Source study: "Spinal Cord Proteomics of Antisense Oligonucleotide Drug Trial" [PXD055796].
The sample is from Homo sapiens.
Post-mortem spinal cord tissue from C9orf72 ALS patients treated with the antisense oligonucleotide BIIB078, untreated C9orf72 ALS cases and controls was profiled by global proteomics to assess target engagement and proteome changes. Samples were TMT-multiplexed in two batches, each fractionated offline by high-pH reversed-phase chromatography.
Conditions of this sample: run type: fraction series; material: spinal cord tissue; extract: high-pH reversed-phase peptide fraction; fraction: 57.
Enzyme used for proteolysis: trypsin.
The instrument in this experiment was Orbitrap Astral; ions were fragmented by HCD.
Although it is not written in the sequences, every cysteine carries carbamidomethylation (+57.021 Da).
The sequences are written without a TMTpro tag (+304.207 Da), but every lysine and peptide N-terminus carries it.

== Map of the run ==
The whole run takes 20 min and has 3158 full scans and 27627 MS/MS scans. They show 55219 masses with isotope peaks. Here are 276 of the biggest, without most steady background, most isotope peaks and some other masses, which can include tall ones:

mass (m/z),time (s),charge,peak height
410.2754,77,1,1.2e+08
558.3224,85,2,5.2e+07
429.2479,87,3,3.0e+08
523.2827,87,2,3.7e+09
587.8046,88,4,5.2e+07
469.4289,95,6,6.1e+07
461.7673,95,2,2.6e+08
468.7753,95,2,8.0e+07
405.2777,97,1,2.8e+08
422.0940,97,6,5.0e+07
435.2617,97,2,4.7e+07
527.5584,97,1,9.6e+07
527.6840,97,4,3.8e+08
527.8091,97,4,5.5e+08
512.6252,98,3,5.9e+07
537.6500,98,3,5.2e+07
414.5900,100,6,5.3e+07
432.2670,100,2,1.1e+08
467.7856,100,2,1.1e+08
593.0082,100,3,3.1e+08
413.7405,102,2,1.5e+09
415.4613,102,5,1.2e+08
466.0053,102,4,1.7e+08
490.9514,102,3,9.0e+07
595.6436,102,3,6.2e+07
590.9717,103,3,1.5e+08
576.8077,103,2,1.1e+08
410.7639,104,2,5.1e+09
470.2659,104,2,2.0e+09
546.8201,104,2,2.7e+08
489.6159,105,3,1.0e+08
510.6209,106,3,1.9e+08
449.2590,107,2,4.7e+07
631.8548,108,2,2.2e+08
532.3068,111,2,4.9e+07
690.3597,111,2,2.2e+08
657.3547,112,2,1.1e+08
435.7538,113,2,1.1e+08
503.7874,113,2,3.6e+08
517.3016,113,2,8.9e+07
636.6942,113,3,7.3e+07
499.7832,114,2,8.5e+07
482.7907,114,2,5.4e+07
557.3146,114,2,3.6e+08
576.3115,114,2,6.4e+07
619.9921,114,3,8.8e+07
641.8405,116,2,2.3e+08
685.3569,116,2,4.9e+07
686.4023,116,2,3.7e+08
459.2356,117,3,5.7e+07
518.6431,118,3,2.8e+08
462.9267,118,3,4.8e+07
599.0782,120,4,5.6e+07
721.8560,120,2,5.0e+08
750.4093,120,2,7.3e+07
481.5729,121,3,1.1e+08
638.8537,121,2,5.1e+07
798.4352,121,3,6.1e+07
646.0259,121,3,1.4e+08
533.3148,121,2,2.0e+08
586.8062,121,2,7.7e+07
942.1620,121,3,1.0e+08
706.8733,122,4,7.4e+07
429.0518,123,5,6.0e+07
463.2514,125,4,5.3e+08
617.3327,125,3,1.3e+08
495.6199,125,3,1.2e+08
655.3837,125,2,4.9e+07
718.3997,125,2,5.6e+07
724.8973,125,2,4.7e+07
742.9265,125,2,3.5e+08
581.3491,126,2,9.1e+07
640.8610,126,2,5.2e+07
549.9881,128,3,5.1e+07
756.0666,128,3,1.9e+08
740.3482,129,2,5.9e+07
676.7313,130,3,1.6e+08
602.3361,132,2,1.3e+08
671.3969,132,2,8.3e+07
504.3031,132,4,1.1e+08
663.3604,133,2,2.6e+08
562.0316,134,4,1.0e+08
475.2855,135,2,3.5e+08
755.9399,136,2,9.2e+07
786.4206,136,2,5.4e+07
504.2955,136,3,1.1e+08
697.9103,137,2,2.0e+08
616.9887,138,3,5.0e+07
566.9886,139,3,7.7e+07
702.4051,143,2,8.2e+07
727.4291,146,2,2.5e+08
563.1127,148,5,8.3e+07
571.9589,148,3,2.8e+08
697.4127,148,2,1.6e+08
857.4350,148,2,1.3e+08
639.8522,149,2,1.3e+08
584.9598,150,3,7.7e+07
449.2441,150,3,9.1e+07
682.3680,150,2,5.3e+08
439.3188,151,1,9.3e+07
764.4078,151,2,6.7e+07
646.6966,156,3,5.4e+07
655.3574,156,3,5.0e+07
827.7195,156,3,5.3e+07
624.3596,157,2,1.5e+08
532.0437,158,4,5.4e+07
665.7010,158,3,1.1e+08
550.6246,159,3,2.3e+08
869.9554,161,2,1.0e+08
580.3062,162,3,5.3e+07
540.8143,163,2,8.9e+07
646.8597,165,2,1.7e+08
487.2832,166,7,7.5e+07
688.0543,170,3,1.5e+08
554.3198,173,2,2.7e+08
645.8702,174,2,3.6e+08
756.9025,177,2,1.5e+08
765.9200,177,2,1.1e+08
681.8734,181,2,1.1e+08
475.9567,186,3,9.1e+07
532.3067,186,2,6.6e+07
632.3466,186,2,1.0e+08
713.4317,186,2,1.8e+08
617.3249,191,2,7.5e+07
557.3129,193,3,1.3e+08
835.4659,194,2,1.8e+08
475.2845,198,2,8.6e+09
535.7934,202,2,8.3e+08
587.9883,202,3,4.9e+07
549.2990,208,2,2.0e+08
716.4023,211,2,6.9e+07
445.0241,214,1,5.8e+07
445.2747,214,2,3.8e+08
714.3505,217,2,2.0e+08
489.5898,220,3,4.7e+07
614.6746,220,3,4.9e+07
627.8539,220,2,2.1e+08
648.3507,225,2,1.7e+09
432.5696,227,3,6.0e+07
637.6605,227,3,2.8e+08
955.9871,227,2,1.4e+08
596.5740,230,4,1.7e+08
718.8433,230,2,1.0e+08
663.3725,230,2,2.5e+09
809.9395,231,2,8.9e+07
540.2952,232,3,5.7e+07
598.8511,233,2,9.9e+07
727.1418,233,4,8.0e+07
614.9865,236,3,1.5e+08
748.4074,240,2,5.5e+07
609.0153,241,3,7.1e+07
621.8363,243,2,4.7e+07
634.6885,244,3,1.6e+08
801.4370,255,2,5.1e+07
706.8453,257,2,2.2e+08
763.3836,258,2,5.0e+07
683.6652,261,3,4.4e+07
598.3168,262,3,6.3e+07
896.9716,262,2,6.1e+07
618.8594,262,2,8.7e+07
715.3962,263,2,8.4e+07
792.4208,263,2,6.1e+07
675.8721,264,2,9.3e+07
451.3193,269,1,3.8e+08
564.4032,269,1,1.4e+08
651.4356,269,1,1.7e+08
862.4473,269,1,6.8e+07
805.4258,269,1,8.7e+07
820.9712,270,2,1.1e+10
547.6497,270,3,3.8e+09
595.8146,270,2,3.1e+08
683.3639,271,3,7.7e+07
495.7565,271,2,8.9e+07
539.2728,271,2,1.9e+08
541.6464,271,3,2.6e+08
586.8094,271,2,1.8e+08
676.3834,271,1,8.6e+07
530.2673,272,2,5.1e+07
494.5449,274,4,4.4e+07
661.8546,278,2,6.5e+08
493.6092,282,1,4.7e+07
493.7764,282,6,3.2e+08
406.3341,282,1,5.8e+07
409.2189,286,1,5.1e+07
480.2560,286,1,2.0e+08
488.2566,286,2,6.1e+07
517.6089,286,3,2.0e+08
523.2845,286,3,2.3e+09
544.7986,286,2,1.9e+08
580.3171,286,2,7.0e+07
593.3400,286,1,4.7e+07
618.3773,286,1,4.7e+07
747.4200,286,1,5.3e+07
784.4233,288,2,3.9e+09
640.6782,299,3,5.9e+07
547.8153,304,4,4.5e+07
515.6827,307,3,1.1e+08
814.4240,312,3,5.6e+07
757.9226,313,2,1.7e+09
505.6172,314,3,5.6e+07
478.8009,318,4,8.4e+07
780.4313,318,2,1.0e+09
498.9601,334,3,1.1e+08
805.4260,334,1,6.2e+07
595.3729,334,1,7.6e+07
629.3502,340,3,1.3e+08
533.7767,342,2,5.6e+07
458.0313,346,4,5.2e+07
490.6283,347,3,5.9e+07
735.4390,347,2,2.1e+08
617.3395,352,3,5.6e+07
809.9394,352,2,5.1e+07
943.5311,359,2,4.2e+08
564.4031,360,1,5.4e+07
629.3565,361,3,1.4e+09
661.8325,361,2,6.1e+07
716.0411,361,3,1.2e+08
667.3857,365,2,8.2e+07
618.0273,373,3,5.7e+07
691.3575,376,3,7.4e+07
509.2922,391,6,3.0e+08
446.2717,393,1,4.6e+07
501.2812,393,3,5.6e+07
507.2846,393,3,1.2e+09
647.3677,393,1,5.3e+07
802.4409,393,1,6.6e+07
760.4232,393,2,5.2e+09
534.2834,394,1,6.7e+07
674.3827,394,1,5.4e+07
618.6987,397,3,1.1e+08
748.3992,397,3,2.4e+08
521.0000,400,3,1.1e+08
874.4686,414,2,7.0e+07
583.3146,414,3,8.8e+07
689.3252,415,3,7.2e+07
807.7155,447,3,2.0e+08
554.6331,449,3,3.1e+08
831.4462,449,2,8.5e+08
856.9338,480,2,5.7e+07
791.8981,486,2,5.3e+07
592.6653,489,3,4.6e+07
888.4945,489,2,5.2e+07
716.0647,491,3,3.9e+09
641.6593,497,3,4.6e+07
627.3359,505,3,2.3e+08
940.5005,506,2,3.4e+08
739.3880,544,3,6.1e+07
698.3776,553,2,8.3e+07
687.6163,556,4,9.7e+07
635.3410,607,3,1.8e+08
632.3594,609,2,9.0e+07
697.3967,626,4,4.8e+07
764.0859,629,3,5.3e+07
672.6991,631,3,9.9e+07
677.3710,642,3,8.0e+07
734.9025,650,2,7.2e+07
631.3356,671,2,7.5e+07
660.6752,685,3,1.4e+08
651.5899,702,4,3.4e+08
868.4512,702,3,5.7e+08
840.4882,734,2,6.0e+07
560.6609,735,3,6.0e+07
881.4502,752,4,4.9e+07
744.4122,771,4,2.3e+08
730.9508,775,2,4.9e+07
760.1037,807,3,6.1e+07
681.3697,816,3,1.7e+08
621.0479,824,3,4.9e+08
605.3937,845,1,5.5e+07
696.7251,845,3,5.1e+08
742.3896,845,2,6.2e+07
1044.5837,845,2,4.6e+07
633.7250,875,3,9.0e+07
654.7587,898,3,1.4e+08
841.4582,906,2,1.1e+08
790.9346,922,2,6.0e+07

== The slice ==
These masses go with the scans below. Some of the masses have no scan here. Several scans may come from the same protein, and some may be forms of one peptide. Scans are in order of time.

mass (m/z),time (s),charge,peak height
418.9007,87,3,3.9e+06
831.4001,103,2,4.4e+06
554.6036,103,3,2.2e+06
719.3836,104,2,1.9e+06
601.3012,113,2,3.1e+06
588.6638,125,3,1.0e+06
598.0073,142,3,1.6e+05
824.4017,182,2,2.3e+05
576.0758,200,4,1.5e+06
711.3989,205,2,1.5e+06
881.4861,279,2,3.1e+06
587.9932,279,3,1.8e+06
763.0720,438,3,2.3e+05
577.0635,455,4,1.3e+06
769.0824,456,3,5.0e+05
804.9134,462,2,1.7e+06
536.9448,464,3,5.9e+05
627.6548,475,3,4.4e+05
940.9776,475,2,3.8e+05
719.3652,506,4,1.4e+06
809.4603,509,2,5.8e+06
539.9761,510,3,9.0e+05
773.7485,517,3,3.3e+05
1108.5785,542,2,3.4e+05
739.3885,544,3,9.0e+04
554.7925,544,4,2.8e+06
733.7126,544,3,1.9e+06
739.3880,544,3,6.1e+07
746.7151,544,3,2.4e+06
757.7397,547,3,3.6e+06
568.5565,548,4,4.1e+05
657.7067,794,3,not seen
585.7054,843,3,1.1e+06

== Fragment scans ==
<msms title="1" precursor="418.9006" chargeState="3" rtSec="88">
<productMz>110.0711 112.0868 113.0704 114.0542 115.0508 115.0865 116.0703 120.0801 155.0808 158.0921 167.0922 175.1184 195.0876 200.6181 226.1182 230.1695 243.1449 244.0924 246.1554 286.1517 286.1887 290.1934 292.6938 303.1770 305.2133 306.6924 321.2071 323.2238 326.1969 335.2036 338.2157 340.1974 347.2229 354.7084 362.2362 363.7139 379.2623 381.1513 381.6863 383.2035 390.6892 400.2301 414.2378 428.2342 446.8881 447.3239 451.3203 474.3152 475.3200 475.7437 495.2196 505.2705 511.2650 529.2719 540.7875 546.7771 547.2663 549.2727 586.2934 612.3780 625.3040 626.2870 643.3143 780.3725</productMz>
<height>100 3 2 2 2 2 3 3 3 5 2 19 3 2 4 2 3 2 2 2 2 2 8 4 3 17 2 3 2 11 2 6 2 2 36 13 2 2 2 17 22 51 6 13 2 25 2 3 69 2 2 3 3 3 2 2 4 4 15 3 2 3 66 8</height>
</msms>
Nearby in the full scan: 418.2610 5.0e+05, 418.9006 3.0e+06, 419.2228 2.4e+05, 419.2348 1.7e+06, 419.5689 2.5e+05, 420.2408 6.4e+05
Peptide: GLHGGEPGAR (0.99)
Protein: 5-oxoprolinase (OPLAH, O14841)
Annotated peaks:
ion	m/z
y1	175.1184
y2	246.1554
y3	303.1770
y4	400.2301
y4 2+	200.6181
y5	529.2719
y6	586.2934
y7	643.3143
y8	780.3725
y8 2+	390.6892
b1	362.2362
b2	475.3200
b3	612.3780
b3 2+	306.6924
b4 2+	335.2036
b5 2+	363.7139
b6 2+	428.2342
b8 2+	505.2705
b9 2+	540.7875
y1-NH3	158.0921
y3-NH3	286.1517
y4-NH3	383.2035
y5-H2O	511.2650
y7-H2O	625.3040
y7-NH3	626.2870
y8-H2O 2+	381.6863
b4-H2O 2+	326.1969
b5-H2O 2+	354.7084
a2	447.3239
GG internal	115.0508
PG internal	155.0808
HG-CO internal	167.0922
HG internal	195.0876
PGA internal	226.1182
GGE internal	244.0924
HGGE internal	381.1513
imm. H	110.0711
imm. R-NH3	112.0868
whole tag	305.2133

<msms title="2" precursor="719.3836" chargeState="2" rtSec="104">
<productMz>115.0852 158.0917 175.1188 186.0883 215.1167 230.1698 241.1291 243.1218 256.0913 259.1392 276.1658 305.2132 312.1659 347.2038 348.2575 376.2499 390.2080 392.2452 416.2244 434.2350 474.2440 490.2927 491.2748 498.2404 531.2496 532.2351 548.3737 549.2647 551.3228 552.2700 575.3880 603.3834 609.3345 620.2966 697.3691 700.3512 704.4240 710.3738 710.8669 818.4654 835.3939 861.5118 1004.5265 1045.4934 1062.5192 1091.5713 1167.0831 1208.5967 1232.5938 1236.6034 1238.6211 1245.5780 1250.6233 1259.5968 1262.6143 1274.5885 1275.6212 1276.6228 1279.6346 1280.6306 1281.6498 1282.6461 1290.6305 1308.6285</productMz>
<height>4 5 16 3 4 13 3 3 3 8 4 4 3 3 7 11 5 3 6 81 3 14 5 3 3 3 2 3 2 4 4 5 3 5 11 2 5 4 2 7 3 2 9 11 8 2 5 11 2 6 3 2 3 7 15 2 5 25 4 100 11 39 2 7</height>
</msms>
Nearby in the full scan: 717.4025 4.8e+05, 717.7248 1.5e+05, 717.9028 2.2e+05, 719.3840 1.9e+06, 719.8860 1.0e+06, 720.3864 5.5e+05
Peptide: ANITNADSATR (0.99)
Protein: Stomatin (STOM, P27105)
Annotated peaks:
ion	m/z
y1	175.1188
y2	276.1658
y3	347.2038
y4	434.2350
y5	549.2647
y6	620.2966
y8	835.3939
y10	1062.5192
b1	376.2499
b2	490.2927
b3	603.3834
b4	704.4240
b5	818.4654
b7	1004.5265
b8	1091.5713
y1-NH3	158.0917
y2-NH3	259.1392
y4-H2O	416.2244
y5-H2O	531.2496
y5-NH3	532.2351
y10-NH3	1045.4934
a1	348.2575
a3	575.3880
p-H2O 2+	710.3738
p-NH3 2+	710.8669
NA internal	186.0883
whole tag	305.2132

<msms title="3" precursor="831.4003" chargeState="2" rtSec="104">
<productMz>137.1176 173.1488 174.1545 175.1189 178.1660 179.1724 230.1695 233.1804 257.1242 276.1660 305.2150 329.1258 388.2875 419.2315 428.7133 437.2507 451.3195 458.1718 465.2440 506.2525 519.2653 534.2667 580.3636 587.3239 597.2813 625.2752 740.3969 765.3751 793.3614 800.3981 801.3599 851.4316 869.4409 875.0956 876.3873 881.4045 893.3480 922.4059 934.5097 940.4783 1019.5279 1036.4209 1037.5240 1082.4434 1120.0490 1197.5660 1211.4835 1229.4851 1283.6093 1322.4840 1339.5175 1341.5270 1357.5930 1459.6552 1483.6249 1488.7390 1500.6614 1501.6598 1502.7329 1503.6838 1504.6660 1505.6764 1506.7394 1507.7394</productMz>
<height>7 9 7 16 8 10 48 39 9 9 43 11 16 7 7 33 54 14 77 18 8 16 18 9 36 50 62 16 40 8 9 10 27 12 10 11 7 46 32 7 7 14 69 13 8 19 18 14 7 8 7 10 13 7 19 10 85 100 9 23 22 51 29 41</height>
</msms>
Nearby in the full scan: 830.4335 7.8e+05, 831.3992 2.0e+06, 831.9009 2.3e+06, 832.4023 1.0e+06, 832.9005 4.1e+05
Peptide: CCPAECEK (0.99)
Protein: Metallothionein-3 (MT3, P25713)
Annotated peaks:
ion	m/z
y1	451.3195
y2	580.3636
y3	740.3969
y4	869.4409
y5	940.4783
y6	1037.5240
y6 2+	519.2653
y7	1197.5660
b1	465.2440
b2	625.2752
b4	793.3614
b5	922.4059
b6	1082.4434
b7	1211.4835
y4-H2O	851.4316
y6-H2O	1019.5279
a1	437.2507
a2	597.2813
a4	765.3751
CPA internal	329.1258
CPAE internal	458.1718
whole tag	305.2150

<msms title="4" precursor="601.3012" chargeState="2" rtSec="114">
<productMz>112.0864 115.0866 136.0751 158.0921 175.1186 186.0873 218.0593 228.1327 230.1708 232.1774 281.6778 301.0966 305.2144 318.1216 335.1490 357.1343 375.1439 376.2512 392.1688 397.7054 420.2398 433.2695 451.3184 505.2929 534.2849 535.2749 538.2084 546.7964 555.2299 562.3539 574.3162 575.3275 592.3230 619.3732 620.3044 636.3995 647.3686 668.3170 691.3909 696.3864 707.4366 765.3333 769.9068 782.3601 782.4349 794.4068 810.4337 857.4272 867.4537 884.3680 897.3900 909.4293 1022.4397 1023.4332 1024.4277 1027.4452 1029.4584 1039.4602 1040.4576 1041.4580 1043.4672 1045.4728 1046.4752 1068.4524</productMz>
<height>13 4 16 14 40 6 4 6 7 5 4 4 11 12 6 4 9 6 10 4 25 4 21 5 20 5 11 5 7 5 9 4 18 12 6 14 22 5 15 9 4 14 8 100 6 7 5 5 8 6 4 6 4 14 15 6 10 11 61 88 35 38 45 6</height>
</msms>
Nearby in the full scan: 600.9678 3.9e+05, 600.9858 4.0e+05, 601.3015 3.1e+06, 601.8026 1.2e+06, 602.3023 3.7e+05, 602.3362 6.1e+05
Peptide: DNLYGCR (0.99)
Protein: Adenosylhomocysteinase (AHCY, P23526)
Annotated peaks:
ion	m/z
y1	175.1186
y2	335.1490
y3	392.1688
y4	555.2299
y5	668.3170
y6	782.3601
b1	420.2398
b2	534.2849
b3	647.3686
b4	810.4337
b5	867.4537
y1-NH3	158.0921
y2-NH3	318.1216
y3-NH3	375.1439
y4-NH3	538.2084
y6-NH3	765.3333
a3	619.3732
a4	782.4349
imm. R-NH3	112.0864
imm. Y	136.0751
whole tag	305.2144

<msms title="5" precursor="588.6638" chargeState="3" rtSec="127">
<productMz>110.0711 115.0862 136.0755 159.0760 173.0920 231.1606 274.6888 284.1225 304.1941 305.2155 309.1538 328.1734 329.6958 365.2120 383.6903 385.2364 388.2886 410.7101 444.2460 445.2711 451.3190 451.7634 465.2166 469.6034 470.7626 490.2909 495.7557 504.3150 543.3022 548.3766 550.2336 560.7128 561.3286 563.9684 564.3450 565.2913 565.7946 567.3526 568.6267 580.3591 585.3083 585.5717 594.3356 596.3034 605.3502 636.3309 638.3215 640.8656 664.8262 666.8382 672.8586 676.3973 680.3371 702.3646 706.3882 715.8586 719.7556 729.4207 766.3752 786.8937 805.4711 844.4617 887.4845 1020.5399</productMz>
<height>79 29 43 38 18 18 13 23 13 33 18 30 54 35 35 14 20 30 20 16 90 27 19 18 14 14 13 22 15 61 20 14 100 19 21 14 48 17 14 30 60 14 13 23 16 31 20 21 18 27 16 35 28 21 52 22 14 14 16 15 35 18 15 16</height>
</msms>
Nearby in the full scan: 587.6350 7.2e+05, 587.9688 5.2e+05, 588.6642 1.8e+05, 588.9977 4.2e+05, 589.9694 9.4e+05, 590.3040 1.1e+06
Peptide: AQGPAASAEEPK (0.99)
Protein: Brain acid soluble protein 1 (BASP1, P80723)
Annotated peaks:
ion	m/z
y1	451.3190
y2	548.3766
y2 2+	274.6888
b2	504.3150
b3	561.3286
b5	729.4207
b7	887.4845
whole tag	305.2155

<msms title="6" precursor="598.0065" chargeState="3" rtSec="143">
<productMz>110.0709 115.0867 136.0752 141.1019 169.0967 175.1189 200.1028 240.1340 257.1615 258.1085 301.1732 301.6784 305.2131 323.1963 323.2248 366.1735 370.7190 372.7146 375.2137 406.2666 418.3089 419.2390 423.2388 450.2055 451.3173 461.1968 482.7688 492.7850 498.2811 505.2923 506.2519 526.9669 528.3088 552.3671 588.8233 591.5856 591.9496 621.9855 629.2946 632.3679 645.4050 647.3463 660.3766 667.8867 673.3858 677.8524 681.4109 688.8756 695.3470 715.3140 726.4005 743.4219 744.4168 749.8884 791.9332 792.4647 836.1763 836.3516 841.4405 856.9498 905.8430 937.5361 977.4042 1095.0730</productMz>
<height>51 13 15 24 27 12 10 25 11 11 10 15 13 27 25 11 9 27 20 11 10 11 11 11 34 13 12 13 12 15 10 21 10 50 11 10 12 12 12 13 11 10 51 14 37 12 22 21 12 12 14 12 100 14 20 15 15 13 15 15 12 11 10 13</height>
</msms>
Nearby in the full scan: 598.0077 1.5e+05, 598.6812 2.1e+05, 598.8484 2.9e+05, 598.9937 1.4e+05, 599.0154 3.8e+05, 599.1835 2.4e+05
Peptide: EAPAAPAAQETK (0.99)
Protein: Brain acid soluble protein 1 (BASP1, P80723)
Annotated peaks:
ion	m/z
y1	451.3173
y2	552.3671
y3	681.4109
b2	505.2923
b4	673.3858
b5	744.4168
b5-H2O	726.4005
a1	406.2666
APA internal	240.1340
whole tag	305.2131

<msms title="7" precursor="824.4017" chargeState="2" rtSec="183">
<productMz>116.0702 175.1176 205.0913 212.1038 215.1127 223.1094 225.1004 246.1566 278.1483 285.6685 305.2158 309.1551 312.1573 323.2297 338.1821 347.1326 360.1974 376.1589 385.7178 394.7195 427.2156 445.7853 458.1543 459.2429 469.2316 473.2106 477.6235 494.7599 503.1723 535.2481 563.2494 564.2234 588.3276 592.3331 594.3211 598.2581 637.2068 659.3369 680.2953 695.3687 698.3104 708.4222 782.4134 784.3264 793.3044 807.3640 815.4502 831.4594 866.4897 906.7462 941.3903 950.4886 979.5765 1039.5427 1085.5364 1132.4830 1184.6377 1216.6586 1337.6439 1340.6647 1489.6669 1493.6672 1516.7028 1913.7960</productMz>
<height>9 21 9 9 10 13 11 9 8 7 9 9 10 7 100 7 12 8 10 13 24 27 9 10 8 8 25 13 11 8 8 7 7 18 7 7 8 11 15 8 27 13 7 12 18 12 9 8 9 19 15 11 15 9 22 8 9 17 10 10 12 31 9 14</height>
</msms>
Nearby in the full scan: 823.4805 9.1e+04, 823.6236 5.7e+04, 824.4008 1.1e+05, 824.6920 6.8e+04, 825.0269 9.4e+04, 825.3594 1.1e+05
Peptide: GTMIAGDTSGDYR (0.80) or none of these (0.20)
Protein: Annexin A7 (ANXA7, P20073), if the peptide is right
Annotated peaks:
ion	m/z
y1	175.1176
y2	338.1821
y6	698.3104
y9	941.3903
b3	594.3211
b7	950.4886
y6-H2O	680.2953

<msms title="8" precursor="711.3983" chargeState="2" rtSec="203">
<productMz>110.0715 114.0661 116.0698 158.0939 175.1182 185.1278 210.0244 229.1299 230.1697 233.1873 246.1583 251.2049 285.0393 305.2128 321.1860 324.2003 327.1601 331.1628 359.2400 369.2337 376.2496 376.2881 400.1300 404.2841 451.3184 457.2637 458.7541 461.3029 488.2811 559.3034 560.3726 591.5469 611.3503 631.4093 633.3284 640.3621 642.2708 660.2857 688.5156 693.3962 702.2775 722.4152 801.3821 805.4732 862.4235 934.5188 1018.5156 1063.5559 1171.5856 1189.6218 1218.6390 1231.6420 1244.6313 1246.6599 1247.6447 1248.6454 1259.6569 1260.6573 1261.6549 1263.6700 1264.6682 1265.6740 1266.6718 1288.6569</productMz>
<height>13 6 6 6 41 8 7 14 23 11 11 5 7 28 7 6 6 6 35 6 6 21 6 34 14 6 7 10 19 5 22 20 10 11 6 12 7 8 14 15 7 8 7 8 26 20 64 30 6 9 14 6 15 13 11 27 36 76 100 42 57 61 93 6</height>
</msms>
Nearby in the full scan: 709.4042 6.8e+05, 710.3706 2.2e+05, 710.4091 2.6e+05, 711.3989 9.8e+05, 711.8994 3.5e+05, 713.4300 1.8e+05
Peptide: VGVASSEELAR (0.99)
Protein: Synaptosomal-associated protein 29 (SNAP29, O95721)
Annotated peaks:
ion	m/z
y1	175.1182
y2	246.1583
y3	359.2400
y4	488.2811
y8	862.4235
y10	1018.5156
b1	404.2841
b2	461.3029
b3	560.3726
b4	631.4093
b6	805.4732
b7	934.5188
b8	1063.5559
y1-NH3	158.0939
y2-NH3	229.1299
a1	376.2881
whole tag	305.2128

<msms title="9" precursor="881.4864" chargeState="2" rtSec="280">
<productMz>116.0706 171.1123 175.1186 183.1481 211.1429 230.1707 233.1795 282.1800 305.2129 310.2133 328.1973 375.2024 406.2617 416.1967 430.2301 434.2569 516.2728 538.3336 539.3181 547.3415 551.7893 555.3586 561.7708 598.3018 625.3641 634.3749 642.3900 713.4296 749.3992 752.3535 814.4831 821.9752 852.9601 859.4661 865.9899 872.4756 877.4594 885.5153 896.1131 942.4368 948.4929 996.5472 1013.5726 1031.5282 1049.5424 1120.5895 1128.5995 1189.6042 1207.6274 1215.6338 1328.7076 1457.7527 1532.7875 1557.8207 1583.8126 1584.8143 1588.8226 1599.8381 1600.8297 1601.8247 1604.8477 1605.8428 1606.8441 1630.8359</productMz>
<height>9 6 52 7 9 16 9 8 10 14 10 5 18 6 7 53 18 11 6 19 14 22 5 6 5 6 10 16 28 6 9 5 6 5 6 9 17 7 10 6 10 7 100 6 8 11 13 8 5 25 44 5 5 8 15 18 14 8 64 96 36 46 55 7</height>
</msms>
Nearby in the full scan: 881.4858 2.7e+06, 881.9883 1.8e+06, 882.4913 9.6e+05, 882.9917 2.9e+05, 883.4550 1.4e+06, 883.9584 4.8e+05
Peptide: ELSDQATASPIVAR (0.99)
Protein: WD repeat-containing protein 44 (WDR44, Q5JSH3)
Annotated peaks:
ion	m/z
y1	175.1186
y5	555.3586
y6	642.3900
y7	713.4296
y8	814.4831
y9	885.5153
y10	1013.5726
y11	1128.5995
y12	1215.6338
y13	1328.7076
b1	434.2569
b2	547.3415
b3	634.3749
b4	749.3992
b5	877.4594
b6	948.4929
b7	1049.5424
b8	1120.5895
y3-NH3	328.1973
y5-NH3	538.3336
y6-NH3	625.3641
y10-NH3	996.5472
b7-H2O	1031.5282
b9-H2O	1189.6042
a1	406.2617
p-H2O 2+	872.4756
VA internal	171.1123
PI-CO internal	183.1481
PI internal	211.1429
PIV internal	310.2133
whole tag	305.2129

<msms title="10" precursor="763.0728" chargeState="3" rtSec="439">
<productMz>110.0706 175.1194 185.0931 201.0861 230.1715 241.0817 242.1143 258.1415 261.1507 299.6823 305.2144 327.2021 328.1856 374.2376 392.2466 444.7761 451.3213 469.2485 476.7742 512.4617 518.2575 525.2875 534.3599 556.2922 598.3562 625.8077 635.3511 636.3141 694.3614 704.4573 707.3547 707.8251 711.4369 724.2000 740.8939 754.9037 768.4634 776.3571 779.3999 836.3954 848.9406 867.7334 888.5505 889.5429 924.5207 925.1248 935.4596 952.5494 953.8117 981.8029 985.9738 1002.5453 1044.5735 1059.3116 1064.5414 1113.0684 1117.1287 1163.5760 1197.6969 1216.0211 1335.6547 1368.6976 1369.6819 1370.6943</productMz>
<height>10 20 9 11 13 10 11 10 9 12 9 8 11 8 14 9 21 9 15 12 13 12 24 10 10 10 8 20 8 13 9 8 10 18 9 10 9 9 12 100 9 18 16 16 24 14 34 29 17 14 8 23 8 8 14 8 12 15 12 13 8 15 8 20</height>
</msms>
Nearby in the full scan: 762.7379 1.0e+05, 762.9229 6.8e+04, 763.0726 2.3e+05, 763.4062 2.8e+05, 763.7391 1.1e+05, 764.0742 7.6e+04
Peptide: SEDAEVLDATPSGIM(+15.99)K (0.99)
Protein: WD repeat-containing protein 44 (WDR44, Q5JSH3)
Annotated peaks:
ion	m/z
y1	451.3213
y2	598.3562
y2 2+	299.6823
y3	711.4369
y4	768.4634
y6	952.5494
y6 2+	476.7742
b1	392.2466
b3	636.3141
b4	707.3547
b5	836.3954
b6	935.4596
b8	1163.5760
b10	1335.6547
y2-CH4SO	534.3599
y6-CH4SO	888.5505
y6-CH4SO 2+	444.7761
PSG internal	242.1143
VLD internal	328.1856
whole tag	305.2144

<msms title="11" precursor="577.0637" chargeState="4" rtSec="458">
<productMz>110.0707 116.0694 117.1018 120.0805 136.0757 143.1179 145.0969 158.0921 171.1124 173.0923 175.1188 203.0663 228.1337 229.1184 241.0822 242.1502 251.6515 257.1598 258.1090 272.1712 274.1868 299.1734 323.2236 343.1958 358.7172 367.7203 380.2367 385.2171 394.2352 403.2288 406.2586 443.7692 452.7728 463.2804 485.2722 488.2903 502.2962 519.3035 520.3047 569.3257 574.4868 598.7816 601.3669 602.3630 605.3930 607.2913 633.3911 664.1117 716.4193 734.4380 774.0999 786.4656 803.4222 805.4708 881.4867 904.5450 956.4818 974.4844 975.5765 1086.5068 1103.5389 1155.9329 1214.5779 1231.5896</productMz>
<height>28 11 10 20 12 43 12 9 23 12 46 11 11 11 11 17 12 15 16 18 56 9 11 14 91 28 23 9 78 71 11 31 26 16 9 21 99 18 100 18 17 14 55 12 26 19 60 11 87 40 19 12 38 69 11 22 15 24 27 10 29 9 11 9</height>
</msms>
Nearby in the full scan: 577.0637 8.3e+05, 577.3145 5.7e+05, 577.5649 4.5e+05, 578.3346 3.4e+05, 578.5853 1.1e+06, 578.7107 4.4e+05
Peptide: GTGLTAVAVQEGNSDVVEVR (0.99)
Protein: Sushi domain-containing protein 2 (SUSD2, Q9UGT4)
Annotated peaks:
ion	m/z
y1	175.1188
y2	274.1868
y3	403.2288
y4	502.2962
y4 2+	251.6515
y5	601.3669
y7	803.4222
y9	974.4844
y10	1103.5389
y11	1231.5896
b2	463.2804
b3	520.3047
b4	633.3911
b5	734.4380
b6	805.4708
b7	904.5450
b8	975.5765
y1-NH3	158.0921
y2-NH3	257.1598
y3-H2O	385.2171
y4-NH3	485.2722
y9-H2O	956.4818
y10-NH3	1086.5068
y11-NH3	1214.5779
y11-H2O 2+	607.2913
b5-H2O	716.4193
a4	605.3930
GL-CO internal	143.1179
TA-CO internal	145.0969
GL internal	171.1124
TA internal	173.0923
SD internal	203.0663
VQ internal	228.1337
VE internal	229.1184
AVA internal	242.1502
QE internal	258.1090
AVQ internal	299.1734
GLTA internal	343.1958

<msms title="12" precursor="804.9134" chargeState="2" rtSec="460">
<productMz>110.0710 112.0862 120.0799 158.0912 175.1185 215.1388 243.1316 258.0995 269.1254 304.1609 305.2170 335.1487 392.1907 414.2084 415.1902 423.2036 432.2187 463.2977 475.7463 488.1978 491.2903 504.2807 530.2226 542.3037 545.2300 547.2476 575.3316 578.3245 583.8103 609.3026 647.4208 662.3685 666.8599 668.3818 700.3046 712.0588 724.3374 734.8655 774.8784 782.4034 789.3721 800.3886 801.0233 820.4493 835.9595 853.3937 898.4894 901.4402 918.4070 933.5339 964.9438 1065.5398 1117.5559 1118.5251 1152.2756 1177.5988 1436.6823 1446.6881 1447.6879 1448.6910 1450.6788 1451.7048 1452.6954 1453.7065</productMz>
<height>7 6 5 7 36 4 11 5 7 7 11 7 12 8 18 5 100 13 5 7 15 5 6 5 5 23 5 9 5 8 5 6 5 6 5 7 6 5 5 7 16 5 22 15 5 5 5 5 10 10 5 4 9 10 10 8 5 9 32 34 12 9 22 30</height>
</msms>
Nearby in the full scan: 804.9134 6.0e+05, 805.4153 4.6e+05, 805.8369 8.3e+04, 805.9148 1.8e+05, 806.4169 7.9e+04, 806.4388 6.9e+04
Peptide: WSLELEDQER (0.99)
Protein: Nuclear pore glycoprotein p62 (NUP62, P37198)
Annotated peaks:
ion	m/z
y1	175.1185
y2	304.1609
y3	432.2187
y4	547.2476
y6	789.3721
y7	918.4070
y9	1118.5251
b1	491.2903
b2	578.3245
b4	820.4493
b5	933.5339
b7	1177.5988
y1-NH3	158.0912
y3-H2O	414.2084
y3-NH3	415.1902
y4-NH3	530.2226
a1	463.2977
LE-CO internal	215.1388
LE internal	243.1316
imm. R-NH3	112.0862

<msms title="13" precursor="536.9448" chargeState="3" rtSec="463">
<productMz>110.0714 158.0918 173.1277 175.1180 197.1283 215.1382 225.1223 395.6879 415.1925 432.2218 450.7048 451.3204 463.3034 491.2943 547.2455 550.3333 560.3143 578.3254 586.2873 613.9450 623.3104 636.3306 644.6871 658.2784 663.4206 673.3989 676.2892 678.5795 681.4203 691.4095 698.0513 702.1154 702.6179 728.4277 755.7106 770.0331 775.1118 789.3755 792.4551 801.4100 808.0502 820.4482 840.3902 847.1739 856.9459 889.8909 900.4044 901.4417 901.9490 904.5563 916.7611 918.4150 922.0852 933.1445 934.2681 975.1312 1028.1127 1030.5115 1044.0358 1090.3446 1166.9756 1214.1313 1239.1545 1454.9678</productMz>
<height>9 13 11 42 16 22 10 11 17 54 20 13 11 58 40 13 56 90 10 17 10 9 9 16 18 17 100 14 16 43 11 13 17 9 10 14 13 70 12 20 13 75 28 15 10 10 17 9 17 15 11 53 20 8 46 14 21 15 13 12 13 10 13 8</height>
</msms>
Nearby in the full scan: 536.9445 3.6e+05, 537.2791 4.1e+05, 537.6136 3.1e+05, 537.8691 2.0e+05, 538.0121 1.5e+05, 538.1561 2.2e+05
The same neutral mass as scan 12, in a different charge state and at about the same time. Recurring here: that scan's b1, b2, b4, y1, y3, y4, y6 and y7.
Peptide: WSLELEDQER (0.99)
Protein: Nuclear pore glycoprotein p62 (NUP62, P37198)
Annotated peaks:
ion	m/z
y1	175.1180
y3	432.2218
y4	547.2455
y5	676.2892
y6	789.3755
y7	918.4150
b1	491.2943
b2	578.3254
b3	691.4095
b4	820.4482
y1-NH3	158.0918
y3-NH3	415.1925
y5-H2O	658.2784
y7-H2O	900.4044
y7-H2O 2+	450.7048
b2-H2O	560.3143
b3-H2O	673.3989
a1	463.3034
a2	550.3333
a3	663.4206
a4	792.4551

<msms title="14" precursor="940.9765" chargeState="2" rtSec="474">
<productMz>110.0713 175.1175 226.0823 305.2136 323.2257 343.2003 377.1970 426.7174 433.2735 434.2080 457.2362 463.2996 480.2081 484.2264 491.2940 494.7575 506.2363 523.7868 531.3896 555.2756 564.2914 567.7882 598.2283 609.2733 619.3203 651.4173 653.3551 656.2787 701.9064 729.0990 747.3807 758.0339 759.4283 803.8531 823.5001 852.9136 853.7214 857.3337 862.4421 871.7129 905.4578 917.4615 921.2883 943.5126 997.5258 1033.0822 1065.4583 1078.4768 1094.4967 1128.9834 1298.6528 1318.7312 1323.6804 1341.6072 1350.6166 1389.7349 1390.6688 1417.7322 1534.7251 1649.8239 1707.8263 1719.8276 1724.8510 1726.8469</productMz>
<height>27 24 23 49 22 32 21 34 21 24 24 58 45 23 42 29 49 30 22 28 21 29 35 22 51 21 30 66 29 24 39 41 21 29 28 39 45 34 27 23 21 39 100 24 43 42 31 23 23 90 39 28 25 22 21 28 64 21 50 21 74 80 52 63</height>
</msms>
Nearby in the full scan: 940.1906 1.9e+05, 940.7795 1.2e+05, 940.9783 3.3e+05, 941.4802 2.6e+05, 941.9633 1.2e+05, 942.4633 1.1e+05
Peptide: WTQGEVEQLEMAR (0.99)
Protein: Protein KIBRA (WWC1, Q8IX03)
Annotated peaks:
ion	m/z
y1	175.1175
y3	377.1970
y4	506.2363
y5	619.3203
y6	747.3807
y12	1390.6688
b1	491.2940
a1	463.2996
whole tag	305.2136

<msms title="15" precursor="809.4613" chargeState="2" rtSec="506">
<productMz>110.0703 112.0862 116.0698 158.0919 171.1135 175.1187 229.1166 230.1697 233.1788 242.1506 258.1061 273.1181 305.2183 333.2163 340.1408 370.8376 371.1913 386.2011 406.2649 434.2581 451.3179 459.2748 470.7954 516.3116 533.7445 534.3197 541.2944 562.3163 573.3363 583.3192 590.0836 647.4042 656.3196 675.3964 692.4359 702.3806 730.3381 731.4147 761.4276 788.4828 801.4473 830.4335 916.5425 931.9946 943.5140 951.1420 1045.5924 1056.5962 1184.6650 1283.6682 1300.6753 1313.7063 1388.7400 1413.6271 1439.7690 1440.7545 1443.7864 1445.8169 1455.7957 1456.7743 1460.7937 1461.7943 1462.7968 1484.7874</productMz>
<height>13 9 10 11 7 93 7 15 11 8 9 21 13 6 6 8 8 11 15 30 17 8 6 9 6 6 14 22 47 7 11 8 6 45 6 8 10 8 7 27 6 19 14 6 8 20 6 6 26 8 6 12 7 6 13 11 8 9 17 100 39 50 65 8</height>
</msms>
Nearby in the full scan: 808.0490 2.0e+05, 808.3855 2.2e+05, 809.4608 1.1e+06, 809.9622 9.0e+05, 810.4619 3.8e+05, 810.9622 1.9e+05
Peptide: EQLIQEGLLDR (0.99)
Protein: Protein deacetylase HDAC6 (HDAC6, Q9UBN7)
Annotated peaks:
ion	m/z
y1	175.1187
y4	516.3116
y5	573.3363
y6	702.3806
y7	830.4335
y8	943.5140
y9	1056.5962
y10	1184.6650
b1	434.2581
b2	562.3163
b3	675.3964
b4	788.4828
b5	916.5425
b6	1045.5924
b10	1443.7864
y1-NH3	158.0919
y2-NH3	273.1181
y3-NH3	386.2011
a1	406.2649
a2	534.3197
a3	647.4042
GL internal	171.1135
LD internal	229.1166
QL internal	242.1506
QE internal	258.1061
IQE internal	371.1913
imm. R-NH3	112.0862

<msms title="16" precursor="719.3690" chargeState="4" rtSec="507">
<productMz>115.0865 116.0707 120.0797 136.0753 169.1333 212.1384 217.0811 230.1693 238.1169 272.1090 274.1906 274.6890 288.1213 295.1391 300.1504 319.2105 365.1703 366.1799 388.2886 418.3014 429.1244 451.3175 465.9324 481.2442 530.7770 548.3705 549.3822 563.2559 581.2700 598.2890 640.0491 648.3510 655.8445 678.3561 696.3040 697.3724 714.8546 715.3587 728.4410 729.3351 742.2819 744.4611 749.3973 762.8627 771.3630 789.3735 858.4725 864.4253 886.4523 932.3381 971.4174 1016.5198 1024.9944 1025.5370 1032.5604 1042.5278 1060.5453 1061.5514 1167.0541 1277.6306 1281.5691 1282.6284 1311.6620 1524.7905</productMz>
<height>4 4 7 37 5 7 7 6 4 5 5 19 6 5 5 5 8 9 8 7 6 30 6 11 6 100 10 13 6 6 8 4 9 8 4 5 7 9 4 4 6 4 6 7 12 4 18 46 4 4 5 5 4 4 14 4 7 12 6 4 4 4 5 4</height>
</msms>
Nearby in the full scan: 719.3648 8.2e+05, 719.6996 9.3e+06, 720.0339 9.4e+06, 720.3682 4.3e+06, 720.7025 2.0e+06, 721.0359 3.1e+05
Peptide: LDDTDPVPRGAGSAMSTDAYPK picked at isotope +2 (0.80) or none of these (0.20)
Protein: Synaptosomal-associated protein 29 (SNAP29, O95721), if the peptide is right
Annotated peaks:
ion	m/z
y1	451.3175
y2	548.3705
y2 2+	274.6890
b1	418.3014
b3	648.3510
b4	749.3973
b5	864.4253
b7	1060.5453
b7-H2O	1042.5278
DT internal	217.0811
imm. Y	136.0753
b7 iso1	1061.5514

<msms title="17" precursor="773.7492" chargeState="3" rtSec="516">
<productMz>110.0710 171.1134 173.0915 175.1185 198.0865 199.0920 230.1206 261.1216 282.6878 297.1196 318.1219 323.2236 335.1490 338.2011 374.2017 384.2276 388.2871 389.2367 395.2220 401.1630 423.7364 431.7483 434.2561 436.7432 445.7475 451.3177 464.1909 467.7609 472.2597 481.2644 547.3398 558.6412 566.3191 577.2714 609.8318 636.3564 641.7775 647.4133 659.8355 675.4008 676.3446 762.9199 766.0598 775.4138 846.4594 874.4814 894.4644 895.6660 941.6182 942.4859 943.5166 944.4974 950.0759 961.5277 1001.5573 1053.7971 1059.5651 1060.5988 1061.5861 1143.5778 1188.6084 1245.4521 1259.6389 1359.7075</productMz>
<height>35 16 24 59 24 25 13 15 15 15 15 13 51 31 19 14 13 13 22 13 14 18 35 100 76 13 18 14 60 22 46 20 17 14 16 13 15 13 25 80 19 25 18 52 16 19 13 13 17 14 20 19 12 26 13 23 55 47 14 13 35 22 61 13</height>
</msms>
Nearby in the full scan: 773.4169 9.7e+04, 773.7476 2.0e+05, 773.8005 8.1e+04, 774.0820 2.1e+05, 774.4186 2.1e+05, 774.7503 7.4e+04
Peptide: ELQNTAVAEGQVVVLECR (0.99)
Protein: Palladin (PALLD, Q8WX93)
Annotated peaks:
ion	m/z
y1	175.1185
y2	335.1490
y3	464.1909
y4	577.2714
y5	676.3446
y6	775.4138
y7	874.4814
y9	1059.5651
y10	1188.6084
y11	1259.6389
b1	434.2561
b2	547.3398
b3	675.4008
b6	961.5277
b7	1060.5988
y2-NH3	318.1219
b6-H2O	943.5166
b6-NH3	944.4974
a3	647.4133
AV internal	171.1134
TA internal	173.0915

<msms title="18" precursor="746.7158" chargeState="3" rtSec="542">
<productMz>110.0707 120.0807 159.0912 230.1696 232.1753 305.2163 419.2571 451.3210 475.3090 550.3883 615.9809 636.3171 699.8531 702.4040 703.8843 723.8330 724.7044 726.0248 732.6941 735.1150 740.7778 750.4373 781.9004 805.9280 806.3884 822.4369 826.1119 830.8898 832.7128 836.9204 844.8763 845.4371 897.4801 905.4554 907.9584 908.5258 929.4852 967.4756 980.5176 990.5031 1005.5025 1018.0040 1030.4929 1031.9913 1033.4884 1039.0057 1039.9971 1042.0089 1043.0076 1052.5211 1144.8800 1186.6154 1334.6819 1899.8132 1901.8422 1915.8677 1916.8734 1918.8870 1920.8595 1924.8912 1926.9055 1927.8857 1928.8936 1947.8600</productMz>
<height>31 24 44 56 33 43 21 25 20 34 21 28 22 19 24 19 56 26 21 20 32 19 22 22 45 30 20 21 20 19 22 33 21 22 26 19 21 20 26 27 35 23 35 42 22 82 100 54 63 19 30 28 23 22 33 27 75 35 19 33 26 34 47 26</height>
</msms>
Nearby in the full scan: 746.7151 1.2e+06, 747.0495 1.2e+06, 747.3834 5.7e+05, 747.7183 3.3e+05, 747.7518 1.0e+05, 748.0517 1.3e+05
Peptide: NEEEVFAWNNEVK plus a sodium ion in place of a proton (+21.982 Da), site not determined (0.75) or none of these (0.25)
Protein: Alpha-aminoadipic semialdehyde dehydrogenase (ALDH7A1, P49419), if the peptide is right
Annotated peaks:
ion	m/z
y1	451.3210
y2	550.3883
y7	1186.6154
b1	419.2571
b4	806.3884
b5	905.4554
b6	1052.5211
y11-H2O 2+	836.9204
imm. F	120.0807
imm. W	159.0912
whole tag	305.2163

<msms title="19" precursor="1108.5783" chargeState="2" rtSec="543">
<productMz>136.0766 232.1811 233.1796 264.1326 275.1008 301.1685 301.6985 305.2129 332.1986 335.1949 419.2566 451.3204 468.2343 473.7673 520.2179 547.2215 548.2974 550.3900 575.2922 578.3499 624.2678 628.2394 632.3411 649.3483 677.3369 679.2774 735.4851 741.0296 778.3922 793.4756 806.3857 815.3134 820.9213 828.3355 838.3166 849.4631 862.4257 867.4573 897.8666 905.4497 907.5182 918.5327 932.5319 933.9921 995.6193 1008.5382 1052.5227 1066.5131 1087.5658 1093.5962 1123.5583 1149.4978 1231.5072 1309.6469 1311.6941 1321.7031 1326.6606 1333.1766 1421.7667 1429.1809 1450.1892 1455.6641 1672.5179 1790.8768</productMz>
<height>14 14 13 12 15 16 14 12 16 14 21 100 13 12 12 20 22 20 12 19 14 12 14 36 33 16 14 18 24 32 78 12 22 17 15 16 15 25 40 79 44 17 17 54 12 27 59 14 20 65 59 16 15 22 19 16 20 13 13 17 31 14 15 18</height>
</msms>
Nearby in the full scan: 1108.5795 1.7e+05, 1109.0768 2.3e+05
Peptide: NEEEVFAWNNEVK (0.99)
Protein: Alpha-aminoadipic semialdehyde dehydrogenase (ALDH7A1, P49419)
Annotated peaks:
ion	m/z
y1	451.3204
y2	550.3900
y4	793.4756
y5	907.5182
y6	1093.5962
y8	1311.6941
b1	419.2566
b2	548.2974
b3	677.3369
b4	806.3857
b5	905.4497
b6	1052.5227
b7	1123.5583
b8	1309.6469
a3	649.3483
a4	778.3922
whole tag	305.2129

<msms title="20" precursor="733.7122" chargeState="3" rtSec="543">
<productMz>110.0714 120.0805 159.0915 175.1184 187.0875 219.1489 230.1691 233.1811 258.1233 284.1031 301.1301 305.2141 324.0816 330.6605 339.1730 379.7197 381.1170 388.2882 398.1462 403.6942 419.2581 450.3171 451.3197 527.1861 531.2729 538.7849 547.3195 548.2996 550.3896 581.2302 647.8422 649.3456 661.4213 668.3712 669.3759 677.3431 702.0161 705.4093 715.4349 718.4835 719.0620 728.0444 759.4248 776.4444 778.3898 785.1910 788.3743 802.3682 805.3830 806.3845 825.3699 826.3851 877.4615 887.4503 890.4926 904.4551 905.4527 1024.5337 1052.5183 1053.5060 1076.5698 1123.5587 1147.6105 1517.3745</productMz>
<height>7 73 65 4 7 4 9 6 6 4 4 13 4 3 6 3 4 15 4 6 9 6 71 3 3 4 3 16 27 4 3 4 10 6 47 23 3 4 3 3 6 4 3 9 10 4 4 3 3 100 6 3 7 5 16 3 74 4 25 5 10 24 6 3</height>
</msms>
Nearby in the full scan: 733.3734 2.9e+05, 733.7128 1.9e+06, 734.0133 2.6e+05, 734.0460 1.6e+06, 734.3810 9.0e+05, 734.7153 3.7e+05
Against scan 19, this peptide measures about 17.03 Da lighter. The peaks in common include scan 19's b2, b3, b4, b5, b6, b7, y1 and y2. Shifted by that mass: that scan's y4 to 776.4444, y5 to 890.4926, y6 to 1076.5698.
Peptide: NEEEVFAWNN(-17.03)EVK (0.70) or none of these (0.30)
Protein: Alpha-aminoadipic semialdehyde dehydrogenase (ALDH7A1, P49419), if the peptide is right
Annotated peaks:
ion	m/z
y1	451.3197
y2	550.3896
y4	776.4444
y5	890.4926
y6	1076.5698
y6 2+	538.7849
y7	1147.6105
y8 2+	647.8422
b1	419.2581
b2	548.2996
b3	677.3431
b4	806.3845
b5	905.4527
b6	1052.5183
b7	1123.5587
y3-H2O	661.4213
y4-NH3	759.4248
y4-H2O 2+	379.7197
b2-NH3	531.2729
b4-H2O	788.3743
b5-H2O	887.4503
a3	649.3456
a4	778.3898
a5	877.4615
a6	1024.5337
p-NH3 3+	728.0444
AW internal	258.1233
WN internal	301.1301
WNN(-17.03) internal	398.1462
WNN(-17.03)E internal	527.1861
imm. F	120.0805
imm. W	159.0915
whole tag	305.2141

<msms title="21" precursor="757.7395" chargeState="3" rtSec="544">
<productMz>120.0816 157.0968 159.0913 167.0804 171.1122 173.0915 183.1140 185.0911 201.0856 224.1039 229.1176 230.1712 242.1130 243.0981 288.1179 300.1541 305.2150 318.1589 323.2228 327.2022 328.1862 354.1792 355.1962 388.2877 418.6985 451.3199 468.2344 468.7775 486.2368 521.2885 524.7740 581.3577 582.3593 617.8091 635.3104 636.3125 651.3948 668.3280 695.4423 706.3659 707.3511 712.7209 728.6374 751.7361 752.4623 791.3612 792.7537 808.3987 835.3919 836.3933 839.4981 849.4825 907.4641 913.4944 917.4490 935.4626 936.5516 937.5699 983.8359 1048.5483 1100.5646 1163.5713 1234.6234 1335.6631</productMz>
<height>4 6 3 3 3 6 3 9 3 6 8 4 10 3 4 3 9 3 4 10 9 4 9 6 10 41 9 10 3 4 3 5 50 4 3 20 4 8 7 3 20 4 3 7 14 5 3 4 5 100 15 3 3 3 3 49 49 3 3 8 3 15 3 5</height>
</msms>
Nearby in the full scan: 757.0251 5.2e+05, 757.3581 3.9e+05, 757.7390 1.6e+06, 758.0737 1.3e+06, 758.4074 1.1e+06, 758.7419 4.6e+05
Relative to scan 10, the neutral mass is about 16.00 Da lighter. Shared peaks include scan 10's b3, b4, b5, b6, b8, b10 and y1. Shifted by that mass, divided by the ion's charge: that scan's y2 to 582.3593, y3 to 695.4423, y4 to 752.4623, y6 to 936.5516, y6 2+ to 468.7775.
Peptide: SEDAEVLDATPSGIMK (0.99)
Protein: WD repeat-containing protein 44 (WDR44, Q5JSH3)
Annotated peaks:
ion	m/z
y1	451.3199
y2	582.3593
y3	695.4423
y4	752.4623
y5	839.4981
y6	936.5516
y6 2+	468.7775
b2	521.2885
b3	636.3125
b4	707.3511
b5	836.3933
b6	935.4626
b7	1048.5483
b8	1163.5713
b9	1234.6234
b10	1335.6631
b6-H2O	917.4490
a5	808.3987
a6	907.4641
p-H2O 3+	751.7361
PS-CO internal	157.0968
PS-H2O internal	167.0804
GI internal	171.1122
AT internal	173.0915
PS internal	185.0911
AE internal	201.0856
PSG-H2O internal	224.1039
EV internal	229.1176
PSG internal	242.1130
DAT internal	288.1179
AEV internal	300.1541
VLD internal	328.1862
PSGI internal	355.1962
PSGIM internal	486.2368
whole tag	305.2150

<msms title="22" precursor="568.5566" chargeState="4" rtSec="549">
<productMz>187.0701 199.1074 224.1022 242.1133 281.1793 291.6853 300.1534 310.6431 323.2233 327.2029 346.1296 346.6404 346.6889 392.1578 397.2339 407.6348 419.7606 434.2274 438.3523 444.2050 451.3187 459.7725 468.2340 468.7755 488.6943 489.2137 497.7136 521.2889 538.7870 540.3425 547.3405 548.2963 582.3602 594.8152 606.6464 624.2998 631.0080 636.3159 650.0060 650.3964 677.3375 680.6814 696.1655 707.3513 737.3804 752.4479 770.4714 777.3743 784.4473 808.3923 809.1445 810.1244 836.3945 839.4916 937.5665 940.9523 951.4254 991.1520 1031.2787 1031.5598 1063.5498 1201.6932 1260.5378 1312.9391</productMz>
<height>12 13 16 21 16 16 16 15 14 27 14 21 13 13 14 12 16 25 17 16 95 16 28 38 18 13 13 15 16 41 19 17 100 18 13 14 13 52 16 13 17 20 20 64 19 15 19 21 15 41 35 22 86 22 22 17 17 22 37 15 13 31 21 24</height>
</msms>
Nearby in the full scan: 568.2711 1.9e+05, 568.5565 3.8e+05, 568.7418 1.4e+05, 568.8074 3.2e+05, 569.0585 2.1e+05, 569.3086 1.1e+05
Same neutral mass as scan 21, at another charge and at about the same time. Shared peaks include scan 21's b2, b3, b4, b5, y1, y2, y5 and y6 2+.
Peptide: SEDAEVLDATPSGIMK (0.99)
Protein: WD repeat-containing protein 44 (WDR44, Q5JSH3)
Annotated peaks:
ion	m/z
y1	451.3187
y2	582.3602
y2 2+	291.6853
y5	839.4916
y6 2+	468.7755
b2	521.2889
b3	636.3159
b4	707.3513
b5	836.3945
y6-H2O 2+	459.7725
PSG-H2O internal	224.1022
PSG internal	242.1133
AEV internal	300.1534

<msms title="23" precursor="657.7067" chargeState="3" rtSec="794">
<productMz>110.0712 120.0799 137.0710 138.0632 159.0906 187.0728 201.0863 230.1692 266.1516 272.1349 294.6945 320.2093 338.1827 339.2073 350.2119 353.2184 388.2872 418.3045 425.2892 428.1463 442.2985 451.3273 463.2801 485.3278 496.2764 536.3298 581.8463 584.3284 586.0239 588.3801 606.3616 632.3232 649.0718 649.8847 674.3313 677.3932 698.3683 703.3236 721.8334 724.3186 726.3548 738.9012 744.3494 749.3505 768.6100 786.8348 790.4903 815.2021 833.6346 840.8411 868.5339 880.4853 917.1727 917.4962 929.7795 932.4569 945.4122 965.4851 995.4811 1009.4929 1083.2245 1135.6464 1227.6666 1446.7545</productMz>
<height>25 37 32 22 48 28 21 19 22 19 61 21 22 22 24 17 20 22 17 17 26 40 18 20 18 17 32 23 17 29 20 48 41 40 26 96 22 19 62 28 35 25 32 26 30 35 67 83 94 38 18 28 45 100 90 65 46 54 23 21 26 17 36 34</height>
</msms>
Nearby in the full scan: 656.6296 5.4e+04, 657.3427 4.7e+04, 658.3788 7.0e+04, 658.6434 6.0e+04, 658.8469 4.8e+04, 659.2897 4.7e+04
Peptide: MLGALVAMYEHK (0.99)
Protein: Glucose-6-phosphate isomerase (GPI, P06744)
Annotated peaks:
ion	m/z
y1	451.3273
y2	588.3801
y2 2+	294.6945
y4	880.4853
b3	606.3616
b4	677.3932
b5	790.4903
y3-H2O 2+	350.2119
imm. H	110.0712

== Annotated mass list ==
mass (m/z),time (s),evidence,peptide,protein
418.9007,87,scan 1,GLHGGEPGAR,OPLAH
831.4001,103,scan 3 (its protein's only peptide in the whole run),CCPAECEK,MT3 (rests on one peptide)
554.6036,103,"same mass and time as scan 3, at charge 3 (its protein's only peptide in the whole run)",CCPAECEK,MT3 (rests on one peptide)
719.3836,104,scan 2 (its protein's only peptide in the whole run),ANITNADSATR,STOM (rests on one peptide)
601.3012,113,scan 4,DNLYGCR,AHCY
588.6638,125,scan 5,AQGPAASAEEPK,BASP1
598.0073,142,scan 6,EAPAAPAAQETK,BASP1
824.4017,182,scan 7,GTMIAGDTSGDYR (uncertain),"ANXA7, if the peptide is right"
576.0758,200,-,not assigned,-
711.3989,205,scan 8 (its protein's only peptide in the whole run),VGVASSEELAR,SNAP29 (rests on one peptide)
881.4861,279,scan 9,ELSDQATASPIVAR,WDR44
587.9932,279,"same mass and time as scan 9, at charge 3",ELSDQATASPIVAR,WDR44
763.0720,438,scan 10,SEDAEVLDATPSGIM(+15.99)K,WDR44
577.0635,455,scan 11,GTGLTAVAVQEGNSDVVEVR,SUSD2
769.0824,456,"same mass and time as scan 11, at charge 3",GTGLTAVAVQEGNSDVVEVR,SUSD2
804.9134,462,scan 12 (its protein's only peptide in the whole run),WSLELEDQER,NUP62 (rests on one peptide)
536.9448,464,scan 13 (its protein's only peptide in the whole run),WSLELEDQER,NUP62 (rests on one peptide)
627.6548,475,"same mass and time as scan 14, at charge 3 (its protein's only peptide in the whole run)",WTQGEVEQLEMAR,WWC1 (rests on one peptide)
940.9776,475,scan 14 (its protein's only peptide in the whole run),WTQGEVEQLEMAR,WWC1 (rests on one peptide)
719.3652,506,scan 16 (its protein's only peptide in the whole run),LDDTDPVPRGAGSAMSTDAYPK picked at isotope +2 (uncertain),"SNAP29, if the peptide is right (rests on one peptide)"
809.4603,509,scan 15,EQLIQEGLLDR,HDAC6
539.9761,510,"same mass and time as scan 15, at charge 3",EQLIQEGLLDR,HDAC6
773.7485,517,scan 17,ELQNTAVAEGQVVVLECR,PALLD
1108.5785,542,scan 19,NEEEVFAWNNEVK,ALDH7A1
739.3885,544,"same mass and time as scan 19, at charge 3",NEEEVFAWNNEVK,ALDH7A1
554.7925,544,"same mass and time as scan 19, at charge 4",NEEEVFAWNNEVK,ALDH7A1
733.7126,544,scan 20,NEEEVFAWNN(-17.03)EVK (uncertain),"ALDH7A1, if the peptide is right"
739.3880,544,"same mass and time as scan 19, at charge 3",NEEEVFAWNNEVK,ALDH7A1
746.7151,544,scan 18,"NEEEVFAWNNEVK, carrying a sodium ion in place of a proton (+21.982 Da) at an undetermined site (uncertain)","ALDH7A1, if the peptide is right"
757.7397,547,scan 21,SEDAEVLDATPSGIMK,WDR44
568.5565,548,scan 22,SEDAEVLDATPSGIMK,WDR44
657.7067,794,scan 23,MLGALVAMYEHK,GPI
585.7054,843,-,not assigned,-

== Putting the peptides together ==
- Scans 5 and 6: 2 peptides of Brain acid soluble protein 1 (BASP1, P80723). These scans cover residues 152-163 and 199-210 of its 227 residues.
- Scans 9, 10, 21 and 22: 2 peptides of WD repeat-containing protein 44 (WDR44, Q5JSH3). These scans cover residues 88-101 and 871-886 of its 913 residues.